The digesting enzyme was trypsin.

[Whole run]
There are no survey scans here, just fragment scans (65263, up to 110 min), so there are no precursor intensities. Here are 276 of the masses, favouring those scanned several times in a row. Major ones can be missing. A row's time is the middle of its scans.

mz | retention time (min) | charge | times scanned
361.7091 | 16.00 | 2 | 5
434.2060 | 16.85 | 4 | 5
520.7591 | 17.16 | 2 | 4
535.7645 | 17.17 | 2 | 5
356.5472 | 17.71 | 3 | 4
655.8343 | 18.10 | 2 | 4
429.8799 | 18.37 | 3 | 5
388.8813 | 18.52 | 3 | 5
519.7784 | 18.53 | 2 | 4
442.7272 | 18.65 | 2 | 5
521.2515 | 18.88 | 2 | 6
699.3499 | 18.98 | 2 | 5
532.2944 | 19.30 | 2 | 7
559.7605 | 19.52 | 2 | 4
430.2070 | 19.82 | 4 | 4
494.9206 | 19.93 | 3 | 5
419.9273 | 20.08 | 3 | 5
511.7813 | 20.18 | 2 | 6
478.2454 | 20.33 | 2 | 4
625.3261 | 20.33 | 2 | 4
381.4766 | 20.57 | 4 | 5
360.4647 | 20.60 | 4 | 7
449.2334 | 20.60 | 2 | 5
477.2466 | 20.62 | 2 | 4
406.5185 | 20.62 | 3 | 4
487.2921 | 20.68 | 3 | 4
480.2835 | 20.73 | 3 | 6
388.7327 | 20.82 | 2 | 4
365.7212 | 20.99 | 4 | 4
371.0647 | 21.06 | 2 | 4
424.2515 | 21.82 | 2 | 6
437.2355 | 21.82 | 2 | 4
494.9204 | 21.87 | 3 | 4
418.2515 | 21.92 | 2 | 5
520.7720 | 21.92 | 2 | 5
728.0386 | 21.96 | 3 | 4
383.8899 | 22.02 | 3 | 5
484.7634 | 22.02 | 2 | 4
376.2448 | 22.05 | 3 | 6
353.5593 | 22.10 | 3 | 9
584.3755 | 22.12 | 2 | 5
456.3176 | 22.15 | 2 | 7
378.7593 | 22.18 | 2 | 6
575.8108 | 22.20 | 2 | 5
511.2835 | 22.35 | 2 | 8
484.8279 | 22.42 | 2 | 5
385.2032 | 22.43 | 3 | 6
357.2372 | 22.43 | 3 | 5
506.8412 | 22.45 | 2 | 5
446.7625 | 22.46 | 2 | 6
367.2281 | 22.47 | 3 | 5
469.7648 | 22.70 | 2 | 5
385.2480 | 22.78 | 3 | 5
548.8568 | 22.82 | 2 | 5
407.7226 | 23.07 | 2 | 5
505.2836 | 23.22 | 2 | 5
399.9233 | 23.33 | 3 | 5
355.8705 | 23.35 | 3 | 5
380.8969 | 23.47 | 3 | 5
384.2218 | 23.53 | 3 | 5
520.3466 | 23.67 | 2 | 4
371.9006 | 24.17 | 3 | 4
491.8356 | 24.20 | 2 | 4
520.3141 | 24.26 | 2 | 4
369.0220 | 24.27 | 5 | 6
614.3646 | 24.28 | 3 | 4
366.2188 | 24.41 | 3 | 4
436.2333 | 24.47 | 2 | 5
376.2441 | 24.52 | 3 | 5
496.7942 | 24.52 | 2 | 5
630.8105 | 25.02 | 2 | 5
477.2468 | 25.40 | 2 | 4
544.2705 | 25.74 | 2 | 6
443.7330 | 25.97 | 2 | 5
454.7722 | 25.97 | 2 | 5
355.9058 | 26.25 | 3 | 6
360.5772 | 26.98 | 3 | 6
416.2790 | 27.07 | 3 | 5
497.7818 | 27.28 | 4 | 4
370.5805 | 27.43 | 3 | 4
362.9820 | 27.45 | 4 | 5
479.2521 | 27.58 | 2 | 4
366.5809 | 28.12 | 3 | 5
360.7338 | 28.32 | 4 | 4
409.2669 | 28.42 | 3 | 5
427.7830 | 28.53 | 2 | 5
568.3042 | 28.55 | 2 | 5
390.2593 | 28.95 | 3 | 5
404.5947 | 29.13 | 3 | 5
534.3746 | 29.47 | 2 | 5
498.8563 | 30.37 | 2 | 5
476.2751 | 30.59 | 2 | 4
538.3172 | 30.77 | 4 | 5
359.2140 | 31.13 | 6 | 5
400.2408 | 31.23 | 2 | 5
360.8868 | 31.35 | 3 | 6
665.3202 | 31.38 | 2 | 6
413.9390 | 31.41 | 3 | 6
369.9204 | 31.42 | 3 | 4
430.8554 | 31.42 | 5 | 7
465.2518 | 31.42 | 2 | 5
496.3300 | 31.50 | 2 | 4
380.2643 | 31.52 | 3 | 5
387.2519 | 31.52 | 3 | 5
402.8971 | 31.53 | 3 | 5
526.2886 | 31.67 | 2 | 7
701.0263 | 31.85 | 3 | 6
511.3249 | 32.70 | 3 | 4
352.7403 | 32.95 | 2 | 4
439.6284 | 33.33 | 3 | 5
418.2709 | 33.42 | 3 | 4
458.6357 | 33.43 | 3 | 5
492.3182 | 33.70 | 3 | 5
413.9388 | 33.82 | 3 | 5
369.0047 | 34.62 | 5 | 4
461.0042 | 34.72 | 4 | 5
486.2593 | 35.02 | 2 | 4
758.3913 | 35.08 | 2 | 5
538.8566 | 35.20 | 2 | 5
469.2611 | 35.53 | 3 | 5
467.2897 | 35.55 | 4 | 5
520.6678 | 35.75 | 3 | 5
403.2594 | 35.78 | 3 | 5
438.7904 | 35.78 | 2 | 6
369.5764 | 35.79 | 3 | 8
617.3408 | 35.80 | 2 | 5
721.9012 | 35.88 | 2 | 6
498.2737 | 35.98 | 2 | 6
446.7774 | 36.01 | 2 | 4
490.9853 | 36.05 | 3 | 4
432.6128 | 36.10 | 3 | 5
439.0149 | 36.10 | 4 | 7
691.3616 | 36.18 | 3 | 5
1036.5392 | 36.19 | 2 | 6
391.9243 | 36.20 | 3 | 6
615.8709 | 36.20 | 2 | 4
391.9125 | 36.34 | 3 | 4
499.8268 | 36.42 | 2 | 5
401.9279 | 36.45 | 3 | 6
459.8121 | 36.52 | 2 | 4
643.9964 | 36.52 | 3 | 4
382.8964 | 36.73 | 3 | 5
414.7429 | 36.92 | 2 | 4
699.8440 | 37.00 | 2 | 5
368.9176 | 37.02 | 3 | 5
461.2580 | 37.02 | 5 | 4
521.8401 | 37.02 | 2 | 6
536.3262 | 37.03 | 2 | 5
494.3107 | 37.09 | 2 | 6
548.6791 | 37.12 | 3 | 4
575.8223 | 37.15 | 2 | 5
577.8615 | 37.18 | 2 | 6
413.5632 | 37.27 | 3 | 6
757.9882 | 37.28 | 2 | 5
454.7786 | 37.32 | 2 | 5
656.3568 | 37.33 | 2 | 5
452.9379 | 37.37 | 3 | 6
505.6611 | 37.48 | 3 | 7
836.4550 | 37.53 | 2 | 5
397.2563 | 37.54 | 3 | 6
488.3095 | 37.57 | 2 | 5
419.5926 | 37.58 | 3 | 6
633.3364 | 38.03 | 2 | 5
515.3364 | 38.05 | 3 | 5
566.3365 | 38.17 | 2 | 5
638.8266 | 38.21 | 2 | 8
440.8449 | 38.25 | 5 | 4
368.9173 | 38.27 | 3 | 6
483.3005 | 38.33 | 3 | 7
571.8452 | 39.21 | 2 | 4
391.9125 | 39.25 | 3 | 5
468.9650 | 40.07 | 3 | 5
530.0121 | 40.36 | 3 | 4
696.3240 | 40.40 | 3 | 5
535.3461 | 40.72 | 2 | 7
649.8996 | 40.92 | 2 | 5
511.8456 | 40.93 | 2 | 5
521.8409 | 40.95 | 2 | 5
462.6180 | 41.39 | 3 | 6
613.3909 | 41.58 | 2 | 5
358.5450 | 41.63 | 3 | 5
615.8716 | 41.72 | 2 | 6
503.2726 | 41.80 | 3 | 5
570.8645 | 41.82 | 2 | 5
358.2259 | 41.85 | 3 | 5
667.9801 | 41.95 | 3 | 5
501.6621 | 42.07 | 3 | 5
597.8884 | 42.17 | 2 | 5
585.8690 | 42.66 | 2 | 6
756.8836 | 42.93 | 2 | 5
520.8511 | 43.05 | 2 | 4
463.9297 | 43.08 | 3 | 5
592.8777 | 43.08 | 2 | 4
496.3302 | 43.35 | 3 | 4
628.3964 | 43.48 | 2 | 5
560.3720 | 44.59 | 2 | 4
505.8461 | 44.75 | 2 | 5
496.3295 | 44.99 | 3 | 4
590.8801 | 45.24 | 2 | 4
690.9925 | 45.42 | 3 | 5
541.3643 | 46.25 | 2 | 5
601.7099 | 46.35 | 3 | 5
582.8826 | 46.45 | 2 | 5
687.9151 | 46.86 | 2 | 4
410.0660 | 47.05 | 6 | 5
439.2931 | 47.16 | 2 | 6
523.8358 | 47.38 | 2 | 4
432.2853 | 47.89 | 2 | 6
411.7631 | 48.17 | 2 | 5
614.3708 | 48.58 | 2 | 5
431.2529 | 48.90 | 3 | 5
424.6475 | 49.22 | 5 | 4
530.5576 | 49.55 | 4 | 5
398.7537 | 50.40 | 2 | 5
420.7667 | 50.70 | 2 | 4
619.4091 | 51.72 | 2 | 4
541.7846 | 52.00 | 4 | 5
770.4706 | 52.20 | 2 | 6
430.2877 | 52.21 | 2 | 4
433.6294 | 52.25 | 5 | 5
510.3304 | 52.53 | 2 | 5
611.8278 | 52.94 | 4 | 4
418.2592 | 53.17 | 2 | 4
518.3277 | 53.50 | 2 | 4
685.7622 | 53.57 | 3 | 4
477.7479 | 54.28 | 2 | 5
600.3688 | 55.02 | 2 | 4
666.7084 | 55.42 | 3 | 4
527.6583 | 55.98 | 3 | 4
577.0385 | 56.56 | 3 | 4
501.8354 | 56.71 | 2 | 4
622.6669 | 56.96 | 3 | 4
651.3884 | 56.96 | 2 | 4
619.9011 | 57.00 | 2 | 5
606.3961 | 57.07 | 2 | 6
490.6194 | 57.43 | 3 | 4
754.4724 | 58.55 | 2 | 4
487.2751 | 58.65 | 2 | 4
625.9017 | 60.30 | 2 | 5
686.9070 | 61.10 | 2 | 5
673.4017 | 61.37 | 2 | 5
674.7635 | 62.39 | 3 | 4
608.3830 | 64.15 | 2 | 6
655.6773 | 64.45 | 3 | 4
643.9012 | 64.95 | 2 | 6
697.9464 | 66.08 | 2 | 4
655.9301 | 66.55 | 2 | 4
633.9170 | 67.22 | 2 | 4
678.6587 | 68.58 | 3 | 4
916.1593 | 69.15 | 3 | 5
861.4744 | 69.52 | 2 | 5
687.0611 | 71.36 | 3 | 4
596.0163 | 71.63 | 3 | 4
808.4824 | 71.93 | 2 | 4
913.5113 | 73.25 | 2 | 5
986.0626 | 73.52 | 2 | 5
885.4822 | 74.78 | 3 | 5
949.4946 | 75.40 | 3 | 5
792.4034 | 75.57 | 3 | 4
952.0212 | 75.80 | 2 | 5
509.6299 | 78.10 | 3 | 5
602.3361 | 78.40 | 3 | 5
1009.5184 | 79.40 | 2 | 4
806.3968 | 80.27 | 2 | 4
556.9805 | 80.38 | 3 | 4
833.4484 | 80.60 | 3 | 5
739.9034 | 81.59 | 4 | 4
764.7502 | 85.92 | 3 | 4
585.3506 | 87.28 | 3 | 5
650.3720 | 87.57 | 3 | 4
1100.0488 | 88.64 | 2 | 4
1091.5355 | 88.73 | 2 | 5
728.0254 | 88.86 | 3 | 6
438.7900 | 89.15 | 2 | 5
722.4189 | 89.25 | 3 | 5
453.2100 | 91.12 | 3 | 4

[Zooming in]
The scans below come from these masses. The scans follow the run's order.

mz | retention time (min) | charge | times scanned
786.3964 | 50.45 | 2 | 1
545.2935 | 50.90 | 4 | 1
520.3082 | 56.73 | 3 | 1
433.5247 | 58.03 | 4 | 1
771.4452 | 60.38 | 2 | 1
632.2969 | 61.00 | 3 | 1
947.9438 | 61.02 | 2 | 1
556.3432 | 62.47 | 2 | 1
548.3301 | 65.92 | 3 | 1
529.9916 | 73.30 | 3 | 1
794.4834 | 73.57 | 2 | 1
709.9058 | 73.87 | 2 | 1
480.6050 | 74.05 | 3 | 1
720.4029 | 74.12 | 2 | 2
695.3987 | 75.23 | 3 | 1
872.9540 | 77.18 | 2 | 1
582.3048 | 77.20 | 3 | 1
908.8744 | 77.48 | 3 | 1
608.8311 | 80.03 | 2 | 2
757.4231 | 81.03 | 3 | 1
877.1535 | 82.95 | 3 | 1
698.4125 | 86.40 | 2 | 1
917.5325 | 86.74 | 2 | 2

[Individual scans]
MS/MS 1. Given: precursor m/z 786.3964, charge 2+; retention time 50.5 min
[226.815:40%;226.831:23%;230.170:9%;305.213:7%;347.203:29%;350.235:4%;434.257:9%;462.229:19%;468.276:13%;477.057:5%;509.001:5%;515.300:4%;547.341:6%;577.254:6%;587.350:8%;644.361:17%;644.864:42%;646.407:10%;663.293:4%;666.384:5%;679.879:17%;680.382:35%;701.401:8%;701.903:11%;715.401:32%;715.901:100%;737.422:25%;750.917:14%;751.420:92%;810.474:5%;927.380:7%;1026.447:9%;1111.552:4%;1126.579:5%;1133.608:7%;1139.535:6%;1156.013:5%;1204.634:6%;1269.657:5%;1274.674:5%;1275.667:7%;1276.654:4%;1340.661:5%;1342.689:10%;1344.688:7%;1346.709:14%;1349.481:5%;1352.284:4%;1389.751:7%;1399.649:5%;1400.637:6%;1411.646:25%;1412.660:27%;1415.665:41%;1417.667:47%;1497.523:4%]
Candidates:
1) [TMTpro]-ELVYGEDDATR: 0.90
Fragment ions: y3 = 347.20; y4 = 462.23; y5 = 577.25; b1 = 434.26; b2 = 547.34; b3 = 646.41; whole tag = 305.21

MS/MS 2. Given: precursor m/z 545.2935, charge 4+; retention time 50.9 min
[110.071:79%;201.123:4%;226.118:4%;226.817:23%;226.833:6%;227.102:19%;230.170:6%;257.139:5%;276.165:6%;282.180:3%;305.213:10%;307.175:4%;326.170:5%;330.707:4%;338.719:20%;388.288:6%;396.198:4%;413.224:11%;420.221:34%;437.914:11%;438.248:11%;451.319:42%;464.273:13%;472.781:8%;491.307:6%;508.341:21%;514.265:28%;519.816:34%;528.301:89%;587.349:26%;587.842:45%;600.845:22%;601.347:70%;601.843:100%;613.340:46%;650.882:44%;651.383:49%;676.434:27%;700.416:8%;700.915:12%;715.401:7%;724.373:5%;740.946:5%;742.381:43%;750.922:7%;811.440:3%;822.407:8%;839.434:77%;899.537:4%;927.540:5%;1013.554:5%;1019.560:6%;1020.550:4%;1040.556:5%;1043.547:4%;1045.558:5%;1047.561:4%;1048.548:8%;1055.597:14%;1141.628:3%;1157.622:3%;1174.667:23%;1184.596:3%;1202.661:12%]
Candidates:
1) [TMTpro]-RFYGVQFHPEVTHTR: 0.99
Fragment ions: y2 = 276.17; y3 = 413.22; y4 = 514.27; y5 = 613.34; y5 2+ = 307.18; y6 = 742.38; y7 = 839.43; y7 2+ = 420.22; y8 3+ = 326.17; b5 = 927.54; b5 2+ = 464.27; b6 = 1055.60; b6 2+ = 528.30; b7 = 1202.66; b7 2+ = 601.84; y3-NH3 = 396.20; y6-H2O = 724.37; y7-NH3 = 822.41; b4-NH3 = 811.44; a5 = 899.54; a7 = 1174.67; VT internal = 201.12; PE internal = 227.10; imm. H = 110.07; whole tag = 305.21

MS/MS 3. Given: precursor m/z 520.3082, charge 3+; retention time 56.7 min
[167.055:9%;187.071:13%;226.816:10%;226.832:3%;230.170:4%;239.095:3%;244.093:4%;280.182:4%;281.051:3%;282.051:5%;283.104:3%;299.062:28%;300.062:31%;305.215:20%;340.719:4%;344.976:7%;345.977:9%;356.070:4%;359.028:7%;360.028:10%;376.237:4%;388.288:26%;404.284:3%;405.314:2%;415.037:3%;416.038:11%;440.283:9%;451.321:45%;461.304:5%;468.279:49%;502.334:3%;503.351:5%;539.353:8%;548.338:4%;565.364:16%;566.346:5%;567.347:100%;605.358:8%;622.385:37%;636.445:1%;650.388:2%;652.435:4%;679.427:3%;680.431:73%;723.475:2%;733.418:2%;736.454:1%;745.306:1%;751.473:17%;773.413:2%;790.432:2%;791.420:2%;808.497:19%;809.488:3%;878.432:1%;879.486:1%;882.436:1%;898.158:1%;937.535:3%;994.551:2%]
Candidates:
1) [TMTpro]-YVLAGEGNK[TMTpro]: 0.99
Fragment ions: y1 = 451.32; y2 = 565.36; y3 = 622.39; y6 = 879.49; b1 = 468.28; b2 = 567.35; b3 = 680.43; b4 = 751.47; b5 = 808.50; b6 = 937.54; b7 = 994.55; y2-NH3 = 548.34; y3-NH3 = 605.36; y4-H2O = 733.42; y5-H2O = 790.43; y5-NH3 = 791.42; a1 = 440.28; a2 = 539.35; a3 = 652.44; a4 = 723.48; GE internal = 187.07; GEG internal = 244.09; whole tag = 305.22

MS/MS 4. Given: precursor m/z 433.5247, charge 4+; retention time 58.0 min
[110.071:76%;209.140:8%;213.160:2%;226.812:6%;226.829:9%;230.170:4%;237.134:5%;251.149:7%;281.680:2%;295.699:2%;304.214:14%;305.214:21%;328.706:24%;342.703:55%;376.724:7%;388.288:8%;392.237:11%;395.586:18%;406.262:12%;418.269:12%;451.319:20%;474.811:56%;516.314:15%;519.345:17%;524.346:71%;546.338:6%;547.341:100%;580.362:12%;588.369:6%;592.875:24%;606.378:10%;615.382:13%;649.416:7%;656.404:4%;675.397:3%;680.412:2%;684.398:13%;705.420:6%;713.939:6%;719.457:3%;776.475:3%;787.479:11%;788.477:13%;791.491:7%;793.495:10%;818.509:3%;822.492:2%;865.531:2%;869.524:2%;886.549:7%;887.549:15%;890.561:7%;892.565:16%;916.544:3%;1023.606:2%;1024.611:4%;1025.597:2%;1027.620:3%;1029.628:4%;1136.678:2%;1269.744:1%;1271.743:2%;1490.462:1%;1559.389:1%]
Candidates:
1) [TMTpro]-EIHVLLDRK[TMTpro]: 0.99
Fragment ions: y1 = 451.32; y2 2+ = 304.21; y4 2+ = 418.27; y5 2+ = 474.81; y6 2+ = 524.35; y7 2+ = 592.88; y7 3+ = 395.59; y8 2+ = 649.42; b2 = 547.34; b3 = 684.40; b3 2+ = 342.70; b4 2+ = 392.24; y2-NH3 2+ = 295.70; y3-NH3 = 705.42; y4-NH3 = 818.51; a1 = 406.26; a2 = 519.35; a3 = 656.40; HV-CO internal = 209.14; VL internal = 213.16; HV internal = 237.13; IH internal = 251.15; imm. H = 110.07; whole tag = 305.21

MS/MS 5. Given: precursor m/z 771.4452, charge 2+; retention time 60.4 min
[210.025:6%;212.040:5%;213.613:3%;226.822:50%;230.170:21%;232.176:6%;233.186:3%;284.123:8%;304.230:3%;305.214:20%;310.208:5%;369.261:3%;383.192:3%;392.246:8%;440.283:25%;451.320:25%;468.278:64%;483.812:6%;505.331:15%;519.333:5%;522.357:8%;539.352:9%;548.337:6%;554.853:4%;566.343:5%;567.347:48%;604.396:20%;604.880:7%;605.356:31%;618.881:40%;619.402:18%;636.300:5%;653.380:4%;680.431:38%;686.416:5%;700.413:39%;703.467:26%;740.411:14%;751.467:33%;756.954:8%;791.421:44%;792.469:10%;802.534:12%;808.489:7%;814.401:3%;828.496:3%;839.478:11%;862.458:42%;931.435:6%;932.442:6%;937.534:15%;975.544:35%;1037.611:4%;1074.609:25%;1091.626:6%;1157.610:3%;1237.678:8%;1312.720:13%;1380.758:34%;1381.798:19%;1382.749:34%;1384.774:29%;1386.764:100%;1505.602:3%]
Compared with scan 3, the neutral mass is about 17.03 Da lighter. Shared peaks include scan 3's b1, b2, b3, b4, b5, b6 and y1. Moved by the same mass: that scan's y2 to 548.34, y3 to 605.36, y6 to 862.46.
Candidates:
1) [TMTpro]-YVLAGEGN[Ammonia-loss]K[TMTpro]: 0.75
Fragment ions: y1 = 451.32; y2 = 548.34; y3 = 605.36; y5 = 791.42; y6 = 862.46; y7 = 975.54; y8 = 1074.61; b1 = 468.28; b2 = 567.35; b3 = 680.43; b4 = 751.47; b5 = 808.49; b6 = 937.53; a1 = 440.28; a2 = 539.35; whole tag = 305.21

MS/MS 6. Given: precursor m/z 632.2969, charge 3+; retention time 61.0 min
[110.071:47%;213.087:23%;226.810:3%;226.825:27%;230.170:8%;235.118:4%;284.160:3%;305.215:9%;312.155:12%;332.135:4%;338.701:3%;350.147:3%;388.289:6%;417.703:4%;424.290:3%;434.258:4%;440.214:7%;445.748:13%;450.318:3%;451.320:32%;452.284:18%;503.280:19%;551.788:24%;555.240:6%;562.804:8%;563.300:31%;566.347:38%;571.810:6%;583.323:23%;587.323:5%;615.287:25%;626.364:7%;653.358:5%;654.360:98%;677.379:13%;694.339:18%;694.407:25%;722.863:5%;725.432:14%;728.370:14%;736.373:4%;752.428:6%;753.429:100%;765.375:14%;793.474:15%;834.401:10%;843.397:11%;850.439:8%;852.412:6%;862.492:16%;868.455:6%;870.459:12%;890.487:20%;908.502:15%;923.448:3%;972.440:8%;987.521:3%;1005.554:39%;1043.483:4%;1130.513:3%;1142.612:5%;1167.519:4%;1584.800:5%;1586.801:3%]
Candidates:
1) [TMTpro]-EEMASAEDLGGYYR: 0.99
Fragment ions: y5 = 615.29; y6 = 728.37; y7 = 843.40; y8 = 972.44; y9 = 1043.48; y10 = 1130.51; b1 = 434.26; b2 = 563.30; b3 = 694.34; b4 = 765.38; b5 = 852.41; b6 = 923.45; b8 = 1167.52; b5-H2O = 834.40; whole tag = 305.22
Apparently also in the isolation window: [TMTpro]-FMAVHPDVQDK[TMTpro] (3+, m/z 632.35): y1 = 451.32; y2 = 566.35; b2 = 583.32; b3 = 654.36; y3 = 694.41; b4 = 753.43; y4 = 793.47; b5 = 890.49; y5 = 908.50; y6 = 1005.55; y7 = 1142.61

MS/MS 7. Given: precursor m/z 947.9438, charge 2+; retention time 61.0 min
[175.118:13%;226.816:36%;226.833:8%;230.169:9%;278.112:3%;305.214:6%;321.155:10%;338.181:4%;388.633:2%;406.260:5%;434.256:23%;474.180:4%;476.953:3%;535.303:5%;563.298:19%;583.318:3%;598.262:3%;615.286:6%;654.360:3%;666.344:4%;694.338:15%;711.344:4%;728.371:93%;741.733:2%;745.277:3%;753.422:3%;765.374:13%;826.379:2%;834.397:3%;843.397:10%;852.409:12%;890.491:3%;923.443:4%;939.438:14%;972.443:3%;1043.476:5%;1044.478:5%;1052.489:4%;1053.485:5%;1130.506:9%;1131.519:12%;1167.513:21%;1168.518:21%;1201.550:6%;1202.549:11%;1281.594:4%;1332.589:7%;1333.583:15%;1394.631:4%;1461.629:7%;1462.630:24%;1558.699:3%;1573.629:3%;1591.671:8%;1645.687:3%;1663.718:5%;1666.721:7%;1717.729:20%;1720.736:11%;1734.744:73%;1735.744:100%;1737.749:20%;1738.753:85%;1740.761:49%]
The same neutral mass as scan 6, in a different charge state and at about the same time. The peaks in common include that scan's b6, b8, y5, y6, y7, y8, y9 and y10.
Candidates:
1) [TMTpro]-EEMASAEDLGGYYR: 0.99
Fragment ions: y1 = 175.12; y2 = 338.18; y5 = 615.29; y6 = 728.37; y7 = 843.40; y8 = 972.44; y9 = 1043.48; y10 = 1130.51; y11 = 1201.55; y12 = 1332.59; y13 = 1461.63; b1 = 434.26; b2 = 563.30; b3 = 694.34; b4 = 765.37; b5 = 852.41; b6 = 923.44; b7 = 1052.49; b8 = 1167.51; b11 = 1394.63; y2-NH3 = 321.16; y5-NH3 = 598.26; y6-NH3 = 711.34; b5-H2O = 834.40; a1 = 406.26; a2 = 535.30; a3 = 666.34; GGY internal = 278.11; whole tag = 305.21; y9 isotope = 1044.48; y10 isotope = 1131.52; b8 isotope = 1168.52

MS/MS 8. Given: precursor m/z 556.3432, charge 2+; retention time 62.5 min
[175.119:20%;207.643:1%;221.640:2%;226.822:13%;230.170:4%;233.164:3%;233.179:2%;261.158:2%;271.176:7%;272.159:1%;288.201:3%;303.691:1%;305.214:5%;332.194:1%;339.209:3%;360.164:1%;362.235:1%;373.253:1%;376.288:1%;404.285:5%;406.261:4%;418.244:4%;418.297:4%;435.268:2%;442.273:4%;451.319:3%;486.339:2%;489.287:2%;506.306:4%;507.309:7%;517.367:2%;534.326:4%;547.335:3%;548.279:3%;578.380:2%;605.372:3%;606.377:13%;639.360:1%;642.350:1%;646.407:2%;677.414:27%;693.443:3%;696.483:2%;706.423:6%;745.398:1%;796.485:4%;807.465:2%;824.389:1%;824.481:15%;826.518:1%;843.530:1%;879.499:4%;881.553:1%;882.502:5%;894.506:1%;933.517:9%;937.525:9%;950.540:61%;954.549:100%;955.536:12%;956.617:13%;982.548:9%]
Candidates:
1) [TMTpro]-TTVAFLR: 0.99
Fragment ions: y1 = 175.12; y2 = 288.20; y3 = 435.27; y4 = 506.31; y5 = 605.37; y6 = 706.42; b1 = 406.26; b2 = 507.31; b3 = 606.38; b4 = 677.41; b5 = 824.48; y2-NH3 = 271.18; y3-NH3 = 418.24; a3 = 578.38; a5 = 796.49; p-H2O 2+ = 547.34; TVA internal = 272.16; AFL internal = 332.19; whole tag = 305.21

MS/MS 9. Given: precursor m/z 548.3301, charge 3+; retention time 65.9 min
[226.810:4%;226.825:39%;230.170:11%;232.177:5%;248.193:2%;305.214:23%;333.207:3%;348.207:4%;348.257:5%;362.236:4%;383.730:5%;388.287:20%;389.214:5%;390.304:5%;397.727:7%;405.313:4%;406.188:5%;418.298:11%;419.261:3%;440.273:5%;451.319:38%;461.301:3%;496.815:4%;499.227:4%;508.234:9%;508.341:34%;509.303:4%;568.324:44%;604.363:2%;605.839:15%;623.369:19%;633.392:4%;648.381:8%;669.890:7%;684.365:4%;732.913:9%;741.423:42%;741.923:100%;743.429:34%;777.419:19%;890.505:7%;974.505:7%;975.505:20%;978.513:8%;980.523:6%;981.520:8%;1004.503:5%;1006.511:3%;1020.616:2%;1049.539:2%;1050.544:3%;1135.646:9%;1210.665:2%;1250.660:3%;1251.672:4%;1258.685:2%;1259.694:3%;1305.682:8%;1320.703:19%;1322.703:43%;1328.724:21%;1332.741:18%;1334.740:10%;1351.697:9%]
Candidates:
1) [TMTpro]-GFREILDGK[TMTpro]: 0.99
Fragment ions: y1 = 451.32; y2 = 508.34; y3 = 623.37; b1 = 362.24; b2 = 509.30; b3 2+ = 333.21; b4 2+ = 397.73; b6 = 1020.62; b7 = 1135.65; b7 2+ = 568.32; b3-NH3 = 648.38; b4-NH3 = 777.42; b4-NH3 2+ = 389.21; b5-NH3 = 890.51; whole tag = 305.21

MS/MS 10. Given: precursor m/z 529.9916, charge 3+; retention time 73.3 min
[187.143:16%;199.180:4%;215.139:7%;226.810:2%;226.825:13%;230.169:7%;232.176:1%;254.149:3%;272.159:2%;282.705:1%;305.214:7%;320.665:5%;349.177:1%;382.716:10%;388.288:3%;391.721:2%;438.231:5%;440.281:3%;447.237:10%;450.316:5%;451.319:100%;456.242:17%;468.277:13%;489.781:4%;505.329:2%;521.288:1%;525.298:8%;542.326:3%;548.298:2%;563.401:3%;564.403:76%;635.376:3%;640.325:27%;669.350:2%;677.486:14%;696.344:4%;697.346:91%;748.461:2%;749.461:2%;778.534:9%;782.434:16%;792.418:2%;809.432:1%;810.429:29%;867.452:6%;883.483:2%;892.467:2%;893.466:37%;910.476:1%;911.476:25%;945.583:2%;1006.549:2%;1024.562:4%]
Candidates:
1) [TMTpro]-YGDGITLIK[TMTpro]: 0.99
Fragment ions: y1 = 451.32; y2 = 564.40; y2 2+ = 282.71; y3 = 677.49; y4 = 778.53; b1 = 468.28; b2 = 525.30; b3 = 640.33; b4 = 697.35; b5 = 810.43; b6 = 911.48; b7 = 1024.56; b5-H2O = 792.42; b6-H2O = 893.47; b7-H2O = 1006.55; a1 = 440.28; a4 = 669.35; a5 = 782.43; a6 = 883.48; IT-CO internal = 187.14; IT internal = 215.14; GIT-H2O internal = 254.15; GIT internal = 272.16; whole tag = 305.21

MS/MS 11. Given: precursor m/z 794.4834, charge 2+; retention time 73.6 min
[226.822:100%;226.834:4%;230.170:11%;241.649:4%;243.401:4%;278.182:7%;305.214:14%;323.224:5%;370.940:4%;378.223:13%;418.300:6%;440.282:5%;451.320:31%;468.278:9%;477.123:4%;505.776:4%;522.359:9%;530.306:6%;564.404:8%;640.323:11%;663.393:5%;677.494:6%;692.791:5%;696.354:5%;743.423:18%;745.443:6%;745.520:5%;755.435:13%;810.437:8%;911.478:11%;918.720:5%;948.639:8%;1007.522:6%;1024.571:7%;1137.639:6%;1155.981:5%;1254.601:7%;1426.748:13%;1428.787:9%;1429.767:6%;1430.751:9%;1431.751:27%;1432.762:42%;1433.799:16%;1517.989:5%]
The same neutral mass as scan 10, at another charge and at about the same time. Recurring here: that scan's b1, b3, b5, b6, b7, y1, y2 and y3.
Candidates:
1) [TMTpro]-YGDGITLIK[TMTpro]: 0.99
Fragment ions: y1 = 451.32; y2 = 564.40; y3 = 677.49; y6 = 948.64; b1 = 468.28; b3 = 640.32; b5 = 810.44; b6 = 911.48; b7 = 1024.57; b8 = 1137.64; a1 = 440.28; whole tag = 305.21

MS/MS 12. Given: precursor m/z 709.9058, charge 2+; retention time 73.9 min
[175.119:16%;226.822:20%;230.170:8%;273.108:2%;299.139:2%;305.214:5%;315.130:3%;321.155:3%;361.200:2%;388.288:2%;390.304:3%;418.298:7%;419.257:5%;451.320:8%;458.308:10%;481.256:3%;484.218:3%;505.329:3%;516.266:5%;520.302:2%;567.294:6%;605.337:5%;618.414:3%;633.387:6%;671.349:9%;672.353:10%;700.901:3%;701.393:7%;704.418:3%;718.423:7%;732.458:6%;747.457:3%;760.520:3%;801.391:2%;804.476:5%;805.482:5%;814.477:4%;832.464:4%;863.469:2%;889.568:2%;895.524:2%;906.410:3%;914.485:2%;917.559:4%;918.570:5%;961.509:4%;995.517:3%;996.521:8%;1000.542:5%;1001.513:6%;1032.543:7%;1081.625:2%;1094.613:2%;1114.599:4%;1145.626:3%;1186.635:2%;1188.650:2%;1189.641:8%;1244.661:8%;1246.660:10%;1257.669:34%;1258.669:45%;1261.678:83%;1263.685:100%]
Candidates:
1) [TMTpro]-NWINEALVR: 0.90
Fragment ions: y1 = 175.12; y4 = 458.31; y6 = 701.39; y7 = 814.48; b1 = 419.26; b2 = 605.34; b3 = 718.42; b4 = 832.46; b5 = 961.51; b6 = 1032.54; b7 = 1145.63; p-H2O 2+ = 700.90; whole tag = 305.21
Apparently also in the isolation window: [TMTpro]-NTLVYAQLMQTQNSSVDSTK[TMTpro] (4+, m/z 709.88): y1 = 451.32; b2 = 520.30; b3 = 633.39; b4 = 732.46; b5 = 895.52; b7 = 1094.61

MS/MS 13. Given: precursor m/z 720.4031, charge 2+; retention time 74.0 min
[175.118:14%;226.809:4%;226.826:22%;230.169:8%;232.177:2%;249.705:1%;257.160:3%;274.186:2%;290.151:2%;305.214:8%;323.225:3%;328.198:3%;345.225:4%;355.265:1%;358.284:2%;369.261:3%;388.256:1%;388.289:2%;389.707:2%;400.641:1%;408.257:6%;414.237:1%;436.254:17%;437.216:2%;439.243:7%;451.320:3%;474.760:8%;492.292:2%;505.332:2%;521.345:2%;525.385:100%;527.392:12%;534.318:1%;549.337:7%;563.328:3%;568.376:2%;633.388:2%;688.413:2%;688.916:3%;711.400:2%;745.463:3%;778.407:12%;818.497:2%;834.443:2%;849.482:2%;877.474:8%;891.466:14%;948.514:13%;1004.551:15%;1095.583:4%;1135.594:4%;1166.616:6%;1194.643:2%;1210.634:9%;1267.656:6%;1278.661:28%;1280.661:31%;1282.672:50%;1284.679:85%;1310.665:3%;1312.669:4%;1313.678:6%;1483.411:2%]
Candidates:
1) [TMTpro]-MIGDGVAFAVR: 0.99
Fragment ions: y1 = 175.12; y2 = 274.19; y3 = 345.23; y4 = 492.29; y5 = 563.33; y8 = 834.44; y9 = 891.47; y10 = 1004.55; b1 = 436.25; b2 = 549.34; b5 = 778.41; b6 = 877.47; b7 = 948.51; b8 = 1095.58; b9 = 1166.62; y2-NH3 = 257.16; y3-NH3 = 328.20; a1 = 408.26; a2 = 521.35; a6 = 849.48; p-H2O 2+ = 711.40; AFA internal = 290.15; whole tag = 305.21

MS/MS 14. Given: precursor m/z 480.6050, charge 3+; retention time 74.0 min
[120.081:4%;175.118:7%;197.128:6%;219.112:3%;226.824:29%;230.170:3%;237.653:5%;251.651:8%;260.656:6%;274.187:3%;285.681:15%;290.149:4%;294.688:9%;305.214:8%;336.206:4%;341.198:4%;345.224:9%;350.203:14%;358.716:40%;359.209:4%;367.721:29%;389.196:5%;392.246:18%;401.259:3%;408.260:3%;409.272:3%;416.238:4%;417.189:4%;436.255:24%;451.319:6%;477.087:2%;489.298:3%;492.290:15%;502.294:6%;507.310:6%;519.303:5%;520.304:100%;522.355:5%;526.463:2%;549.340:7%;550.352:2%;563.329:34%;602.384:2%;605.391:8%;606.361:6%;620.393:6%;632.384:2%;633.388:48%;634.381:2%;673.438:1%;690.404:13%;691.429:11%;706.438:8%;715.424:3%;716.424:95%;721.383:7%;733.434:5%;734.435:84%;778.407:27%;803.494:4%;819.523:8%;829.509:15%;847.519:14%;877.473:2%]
Same neutral mass as scan 13, in a different charge state and at about the same time. Recurring here: that scan's b2, b5, b6, y1, y2, y3, y4 and y5.
Candidates:
1) [TMTpro]-MIGDGVAFAVR: 0.99
Fragment ions: y1 = 175.12; y2 = 274.19; y3 = 345.22; y4 = 492.29; y5 = 563.33; b1 = 436.26; b2 = 549.34; b3 = 606.36; b4 = 721.38; b5 = 778.41; b6 = 877.47; a1 = 408.26; imm. F = 120.08; whole tag = 305.21

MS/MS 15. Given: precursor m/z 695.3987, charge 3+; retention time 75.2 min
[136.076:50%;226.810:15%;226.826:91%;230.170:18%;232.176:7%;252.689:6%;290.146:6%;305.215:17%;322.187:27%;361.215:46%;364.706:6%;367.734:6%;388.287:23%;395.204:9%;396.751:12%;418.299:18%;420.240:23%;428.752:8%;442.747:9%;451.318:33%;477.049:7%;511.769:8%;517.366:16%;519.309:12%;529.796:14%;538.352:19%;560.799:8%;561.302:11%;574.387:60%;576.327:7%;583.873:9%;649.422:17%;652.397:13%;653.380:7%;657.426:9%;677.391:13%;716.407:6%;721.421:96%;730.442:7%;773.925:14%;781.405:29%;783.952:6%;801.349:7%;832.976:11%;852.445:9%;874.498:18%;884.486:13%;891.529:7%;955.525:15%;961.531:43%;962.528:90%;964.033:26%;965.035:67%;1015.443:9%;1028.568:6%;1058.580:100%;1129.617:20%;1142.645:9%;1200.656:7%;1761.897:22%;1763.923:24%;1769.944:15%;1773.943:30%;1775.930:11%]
Candidates:
1) [TMTpro]-DVFDAFK[TMTpro]DSK[TMTpro]: 0.90
Fragment ions: y1 = 451.32; y2 = 538.35; y3 = 653.38; y6 2+ = 652.40; y9 2+ = 832.98; b1 = 420.24; b2 = 519.31; b4 = 781.41; b5 = 852.45; b7 2+ = 716.41; b8 2+ = 773.93; whole tag = 305.22

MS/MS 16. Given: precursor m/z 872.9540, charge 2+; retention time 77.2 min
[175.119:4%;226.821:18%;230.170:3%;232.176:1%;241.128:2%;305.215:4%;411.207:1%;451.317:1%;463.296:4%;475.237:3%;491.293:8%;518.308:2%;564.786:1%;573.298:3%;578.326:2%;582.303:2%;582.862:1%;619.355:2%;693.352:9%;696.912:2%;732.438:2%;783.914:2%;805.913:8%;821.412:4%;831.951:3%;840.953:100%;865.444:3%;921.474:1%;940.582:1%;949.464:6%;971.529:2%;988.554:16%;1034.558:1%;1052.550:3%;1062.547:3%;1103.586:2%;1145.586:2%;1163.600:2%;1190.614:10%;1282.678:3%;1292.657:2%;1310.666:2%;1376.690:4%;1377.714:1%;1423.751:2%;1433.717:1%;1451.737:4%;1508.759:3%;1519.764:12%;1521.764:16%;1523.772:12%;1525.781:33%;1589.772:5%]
Candidates:
1) [TMTpro]-WSDQQLTFLM[Oxidation]R: 0.99
Fragment ions: y1 = 175.12; y4 = 582.30; y8 = 1052.55; b1 = 491.29; b2 = 578.33; b3 = 693.35; b4 = 821.41; b5 = 949.46; b6 = 1062.55; b7 = 1163.60; b8 = 1310.67; b9 = 1423.75; y4-CH4SO = 518.31; y5-CH4SO = 619.36; y6-CH4SO = 732.44; y8-CH4SO = 988.55; y9-CH4SO = 1103.59; y10-CH4SO = 1190.61; b7-H2O = 1145.59; b8-H2O = 1292.66; a1 = 463.30; a5 = 921.47; a6 = 1034.56; a8 = 1282.68; p-CH4SO 2+ = 840.95; whole tag = 305.22

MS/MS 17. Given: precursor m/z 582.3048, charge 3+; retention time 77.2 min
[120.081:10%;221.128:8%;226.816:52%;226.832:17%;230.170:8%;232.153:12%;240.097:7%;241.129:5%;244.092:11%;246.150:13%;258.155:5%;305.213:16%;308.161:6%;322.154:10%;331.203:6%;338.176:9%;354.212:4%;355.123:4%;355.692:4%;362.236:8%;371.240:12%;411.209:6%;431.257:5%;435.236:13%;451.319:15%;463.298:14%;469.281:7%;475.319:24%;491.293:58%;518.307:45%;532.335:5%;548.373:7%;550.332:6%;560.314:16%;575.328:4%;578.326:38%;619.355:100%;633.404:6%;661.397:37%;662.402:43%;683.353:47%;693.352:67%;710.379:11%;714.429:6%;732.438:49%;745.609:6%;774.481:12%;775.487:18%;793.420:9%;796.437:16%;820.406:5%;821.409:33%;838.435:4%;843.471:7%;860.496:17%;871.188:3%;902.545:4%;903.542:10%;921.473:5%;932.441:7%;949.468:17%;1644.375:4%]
The same neutral mass as scan 16, at another charge and at about the same time. Recurring here: scan 16's b1, b2, b3, b4 and b5.
Candidates:
1) [TMTpro]-WSDQQLTFLM[Oxidation]R: 0.99
Fragment ions: y2 = 322.15; y3 = 435.24; y5 = 683.35; y6 = 796.44; b1 = 491.29; b2 = 578.33; b3 = 693.35; b4 = 821.41; b5 = 949.47; y2-CH4SO = 258.16; y3-CH4SO = 371.24; y4-CH4SO = 518.31; y5-CH4SO = 619.36; y6-CH4SO = 732.44; y7-CH4SO = 860.50; b2-H2O = 560.31; b5-NH3 = 932.44; a1 = 463.30; a2 = 550.33; a4 = 793.42; a5 = 921.47; imm. F = 120.08; whole tag = 305.21

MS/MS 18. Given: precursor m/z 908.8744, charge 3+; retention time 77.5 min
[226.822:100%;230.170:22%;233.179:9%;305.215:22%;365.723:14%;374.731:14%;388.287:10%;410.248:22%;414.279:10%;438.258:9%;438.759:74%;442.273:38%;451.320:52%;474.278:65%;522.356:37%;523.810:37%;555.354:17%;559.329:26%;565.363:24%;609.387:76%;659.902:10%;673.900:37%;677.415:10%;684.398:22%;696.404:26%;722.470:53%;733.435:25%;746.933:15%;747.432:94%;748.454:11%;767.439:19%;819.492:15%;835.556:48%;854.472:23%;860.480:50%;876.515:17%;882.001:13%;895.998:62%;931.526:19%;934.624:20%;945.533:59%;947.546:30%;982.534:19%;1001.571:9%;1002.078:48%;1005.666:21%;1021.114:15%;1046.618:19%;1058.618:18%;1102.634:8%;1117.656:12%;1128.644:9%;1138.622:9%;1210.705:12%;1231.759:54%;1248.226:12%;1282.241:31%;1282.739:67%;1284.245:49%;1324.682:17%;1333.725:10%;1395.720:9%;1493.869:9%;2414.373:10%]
Candidates:
1) [TMTpro]-HLETEK[TMTpro]FPEAVLLSAK[TMTpro]: 0.99
Fragment ions: y1 = 451.32; y2 = 522.36; y3 = 609.39; y4 = 722.47; y5 = 835.56; y6 = 934.62; y7 = 1005.67; y9 = 1231.76; y13 2+ = 1021.11; b1 = 442.27; b2 = 555.35; b3 = 684.40; b6 2+ = 673.90; b7 = 1493.87; b7 2+ = 747.43; b9 2+ = 860.48; b10 2+ = 896.00; b11 2+ = 945.53; b12 2+ = 1002.08; b13 2+ = 1058.62; b4-H2O = 767.44; b15-H2O 2+ = 1128.64; a1 = 414.28; whole tag = 305.22

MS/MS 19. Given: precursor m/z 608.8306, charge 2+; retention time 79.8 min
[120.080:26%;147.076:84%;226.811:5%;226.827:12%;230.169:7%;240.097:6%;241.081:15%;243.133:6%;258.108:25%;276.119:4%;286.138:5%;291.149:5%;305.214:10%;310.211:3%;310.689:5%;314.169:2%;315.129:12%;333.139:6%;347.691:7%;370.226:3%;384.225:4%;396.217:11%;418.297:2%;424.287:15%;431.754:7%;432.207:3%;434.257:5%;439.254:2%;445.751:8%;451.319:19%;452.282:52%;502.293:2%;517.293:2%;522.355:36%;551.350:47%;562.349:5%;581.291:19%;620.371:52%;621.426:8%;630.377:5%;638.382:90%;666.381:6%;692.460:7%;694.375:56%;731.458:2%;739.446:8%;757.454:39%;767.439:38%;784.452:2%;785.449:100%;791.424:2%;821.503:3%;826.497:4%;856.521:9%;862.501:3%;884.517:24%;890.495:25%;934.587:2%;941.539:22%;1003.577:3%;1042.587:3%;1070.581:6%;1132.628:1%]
Candidates:
1) [TMTpro]-FVSFVGEQ: 0.99
Fragment ions: y1 = 147.08; y2 = 276.12; y3 = 333.14; y4 = 432.21; b1 = 452.28; b2 = 551.35; b3 = 638.38; b4 = 785.45; b5 = 884.52; b6 = 941.54; b7 = 1070.58; y2-H2O = 258.11; y3-H2O = 315.13; b3-H2O = 620.37; b4-H2O = 767.44; a1 = 424.29; a4 = 757.45; a5 = 856.52; a7 = 1042.59; VGE internal = 286.14; imm. F = 120.08; whole tag = 305.21

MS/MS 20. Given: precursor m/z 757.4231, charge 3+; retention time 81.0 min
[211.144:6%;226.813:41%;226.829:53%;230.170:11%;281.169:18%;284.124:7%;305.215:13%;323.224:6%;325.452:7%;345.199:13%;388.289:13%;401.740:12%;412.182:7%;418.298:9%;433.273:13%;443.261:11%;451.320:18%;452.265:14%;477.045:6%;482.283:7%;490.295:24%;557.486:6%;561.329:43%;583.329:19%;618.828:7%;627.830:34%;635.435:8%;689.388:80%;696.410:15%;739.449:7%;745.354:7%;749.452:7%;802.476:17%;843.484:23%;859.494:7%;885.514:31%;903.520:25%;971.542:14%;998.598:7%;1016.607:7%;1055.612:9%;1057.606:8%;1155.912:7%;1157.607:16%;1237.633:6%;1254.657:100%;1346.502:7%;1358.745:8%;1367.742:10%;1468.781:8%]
Candidates:
1) [TMTpro]-QGAQLTLPGEQFLTHAVR: 0.99
Fragment ions: y4 = 482.28; y5 = 583.33; y6 = 696.41; y7 = 843.48; y8 = 971.54; y10 = 1157.61; y11 = 1254.66; y11 2+ = 627.83; y12 = 1367.74; y13 = 1468.78; b1 = 433.27; b2 = 490.30; b3 = 561.33; b4 = 689.39; b5 = 802.48; b6 = 903.52; b7 = 1016.61; y11-NH3 = 1237.63; y11-H2O 2+ = 618.83; b6-H2O = 885.51; b7-H2O = 998.60; LP internal = 211.14; PGE internal = 284.12; PGEQ internal = 412.18; whole tag = 305.22

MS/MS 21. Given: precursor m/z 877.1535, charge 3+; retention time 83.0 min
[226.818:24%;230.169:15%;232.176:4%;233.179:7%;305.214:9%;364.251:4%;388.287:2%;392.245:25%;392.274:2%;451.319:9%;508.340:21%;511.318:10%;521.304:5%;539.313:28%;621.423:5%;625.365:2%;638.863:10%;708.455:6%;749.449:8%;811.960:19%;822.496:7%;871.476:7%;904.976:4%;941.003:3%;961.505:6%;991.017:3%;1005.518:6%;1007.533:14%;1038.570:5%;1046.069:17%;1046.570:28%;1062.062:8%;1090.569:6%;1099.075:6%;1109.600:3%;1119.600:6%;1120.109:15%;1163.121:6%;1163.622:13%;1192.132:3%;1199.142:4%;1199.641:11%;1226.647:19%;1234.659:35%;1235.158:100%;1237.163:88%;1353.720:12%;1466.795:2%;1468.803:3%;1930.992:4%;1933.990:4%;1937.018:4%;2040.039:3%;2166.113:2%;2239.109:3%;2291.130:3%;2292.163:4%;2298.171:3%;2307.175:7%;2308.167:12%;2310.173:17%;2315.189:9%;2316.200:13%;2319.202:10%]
Candidates:
1) [TMTpro]-SFPIEELRPFASENSLGK[TMTpro]: 0.99
Fragment ions: y1 = 451.32; y2 = 508.34; y3 = 621.42; y4 = 708.46; y5 = 822.50; y7 = 1038.57; y8 = 1109.60; y10 = 1353.72; y12 2+ = 811.96; y14 2+ = 941.00; y16 2+ = 1046.07; y17 2+ = 1119.60; b1 = 392.25; b2 = 539.31; b4 = 749.45; b6 = 1007.53; b8 2+ = 638.86; b14 2+ = 961.51; b2-H2O = 521.30; a1 = 364.25; a2 = 511.32; p-NH3 3+ = 871.48; whole tag = 305.21; y16 2+ isotope = 1046.57; y17 2+ isotope = 1120.11

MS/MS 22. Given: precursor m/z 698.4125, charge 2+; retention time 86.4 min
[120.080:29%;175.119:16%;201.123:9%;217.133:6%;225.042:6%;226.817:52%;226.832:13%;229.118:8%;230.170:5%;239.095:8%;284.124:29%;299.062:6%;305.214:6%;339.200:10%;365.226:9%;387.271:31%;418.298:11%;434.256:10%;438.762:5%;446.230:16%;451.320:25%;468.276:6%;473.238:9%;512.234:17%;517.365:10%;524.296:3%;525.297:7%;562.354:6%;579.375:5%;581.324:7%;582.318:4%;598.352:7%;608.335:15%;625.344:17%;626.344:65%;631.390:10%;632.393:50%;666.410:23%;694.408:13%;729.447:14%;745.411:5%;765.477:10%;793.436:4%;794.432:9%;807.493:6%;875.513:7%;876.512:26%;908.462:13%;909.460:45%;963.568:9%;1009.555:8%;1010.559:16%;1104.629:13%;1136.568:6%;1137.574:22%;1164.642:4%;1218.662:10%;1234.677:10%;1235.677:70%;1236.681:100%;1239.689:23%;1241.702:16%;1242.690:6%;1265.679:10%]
Candidates:
1) [TMTpro]-EFLLSDLVR: 0.98
Fragment ions: y1 = 175.12; y3 = 387.27; b1 = 434.26; b2 = 581.32; b3 = 694.41; b4 = 807.49; b6 = 1009.56; b5-H2O = 876.51; b7-H2O = 1104.63; a3 = 666.41; imm. F = 120.08; whole tag = 305.21

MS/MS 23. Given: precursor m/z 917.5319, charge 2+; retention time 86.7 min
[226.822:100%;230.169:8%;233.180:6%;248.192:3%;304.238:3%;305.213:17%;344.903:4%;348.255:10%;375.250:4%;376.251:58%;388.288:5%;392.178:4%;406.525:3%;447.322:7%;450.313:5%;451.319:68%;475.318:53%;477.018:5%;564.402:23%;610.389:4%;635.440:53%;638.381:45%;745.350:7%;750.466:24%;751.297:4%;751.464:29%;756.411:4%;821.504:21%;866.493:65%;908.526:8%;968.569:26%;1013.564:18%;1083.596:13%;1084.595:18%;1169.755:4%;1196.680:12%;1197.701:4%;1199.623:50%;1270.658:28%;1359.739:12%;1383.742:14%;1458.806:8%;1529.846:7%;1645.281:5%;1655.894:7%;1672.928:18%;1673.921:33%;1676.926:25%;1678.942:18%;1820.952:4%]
Candidates:
1) [TMTpro]-AVYLDFADAIK[TMTpro]: 0.99
Fragment ions: y1 = 451.32; y2 = 564.40; y3 = 635.44; y4 = 750.47; y5 = 821.50; y6 = 968.57; y7 = 1083.60; y8 = 1196.68; y9 = 1359.74; y10 = 1458.81; b1 = 376.25; b2 = 475.32; b3 = 638.38; b4 = 751.46; b5 = 866.49; b6 = 1013.56; b7 = 1084.60; b8 = 1199.62; b9 = 1270.66; b10 = 1383.74; a1 = 348.26; a2 = 447.32; a3 = 610.39; p-H2O 2+ = 908.53; YLD internal = 392.18; whole tag = 305.21

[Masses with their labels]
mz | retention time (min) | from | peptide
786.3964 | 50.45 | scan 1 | [TMTpro]-ELVYGEDDATR
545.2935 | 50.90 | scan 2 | [TMTpro]-RFYGVQFHPEVTHTR
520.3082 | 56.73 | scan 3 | [TMTpro]-YVLAGEGNK[TMTpro]
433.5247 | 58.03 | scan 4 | [TMTpro]-EIHVLLDRK[TMTpro]
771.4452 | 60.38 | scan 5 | [TMTpro]-YVLAGEGN[Ammonia-loss]K[TMTpro] (uncertain)
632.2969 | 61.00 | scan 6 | [TMTpro]-EEMASAEDLGGYYR
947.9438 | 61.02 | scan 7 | [TMTpro]-EEMASAEDLGGYYR
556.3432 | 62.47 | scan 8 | [TMTpro]-TTVAFLR
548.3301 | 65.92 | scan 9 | [TMTpro]-GFREILDGK[TMTpro]
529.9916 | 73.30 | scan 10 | [TMTpro]-YGDGITLIK[TMTpro]
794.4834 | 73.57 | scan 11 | [TMTpro]-YGDGITLIK[TMTpro]
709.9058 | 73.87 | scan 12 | [TMTpro]-NWINEALVR
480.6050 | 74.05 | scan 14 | [TMTpro]-MIGDGVAFAVR
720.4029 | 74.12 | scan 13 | [TMTpro]-MIGDGVAFAVR
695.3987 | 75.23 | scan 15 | [TMTpro]-DVFDAFK[TMTpro]DSK[TMTpro]
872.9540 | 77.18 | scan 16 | [TMTpro]-WSDQQLTFLM[Oxidation]R
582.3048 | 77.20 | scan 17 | [TMTpro]-WSDQQLTFLM[Oxidation]R
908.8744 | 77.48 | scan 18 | [TMTpro]-HLETEK[TMTpro]FPEAVLLSAK[TMTpro]
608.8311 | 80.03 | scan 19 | [TMTpro]-FVSFVGEQ
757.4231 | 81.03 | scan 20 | [TMTpro]-QGAQLTLPGEQFLTHAVR
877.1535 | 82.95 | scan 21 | [TMTpro]-SFPIEELRPFASENSLGK[TMTpro]
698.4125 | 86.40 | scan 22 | [TMTpro]-EFLLSDLVR
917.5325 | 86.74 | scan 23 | [TMTpro]-AVYLDFADAIK[TMTpro]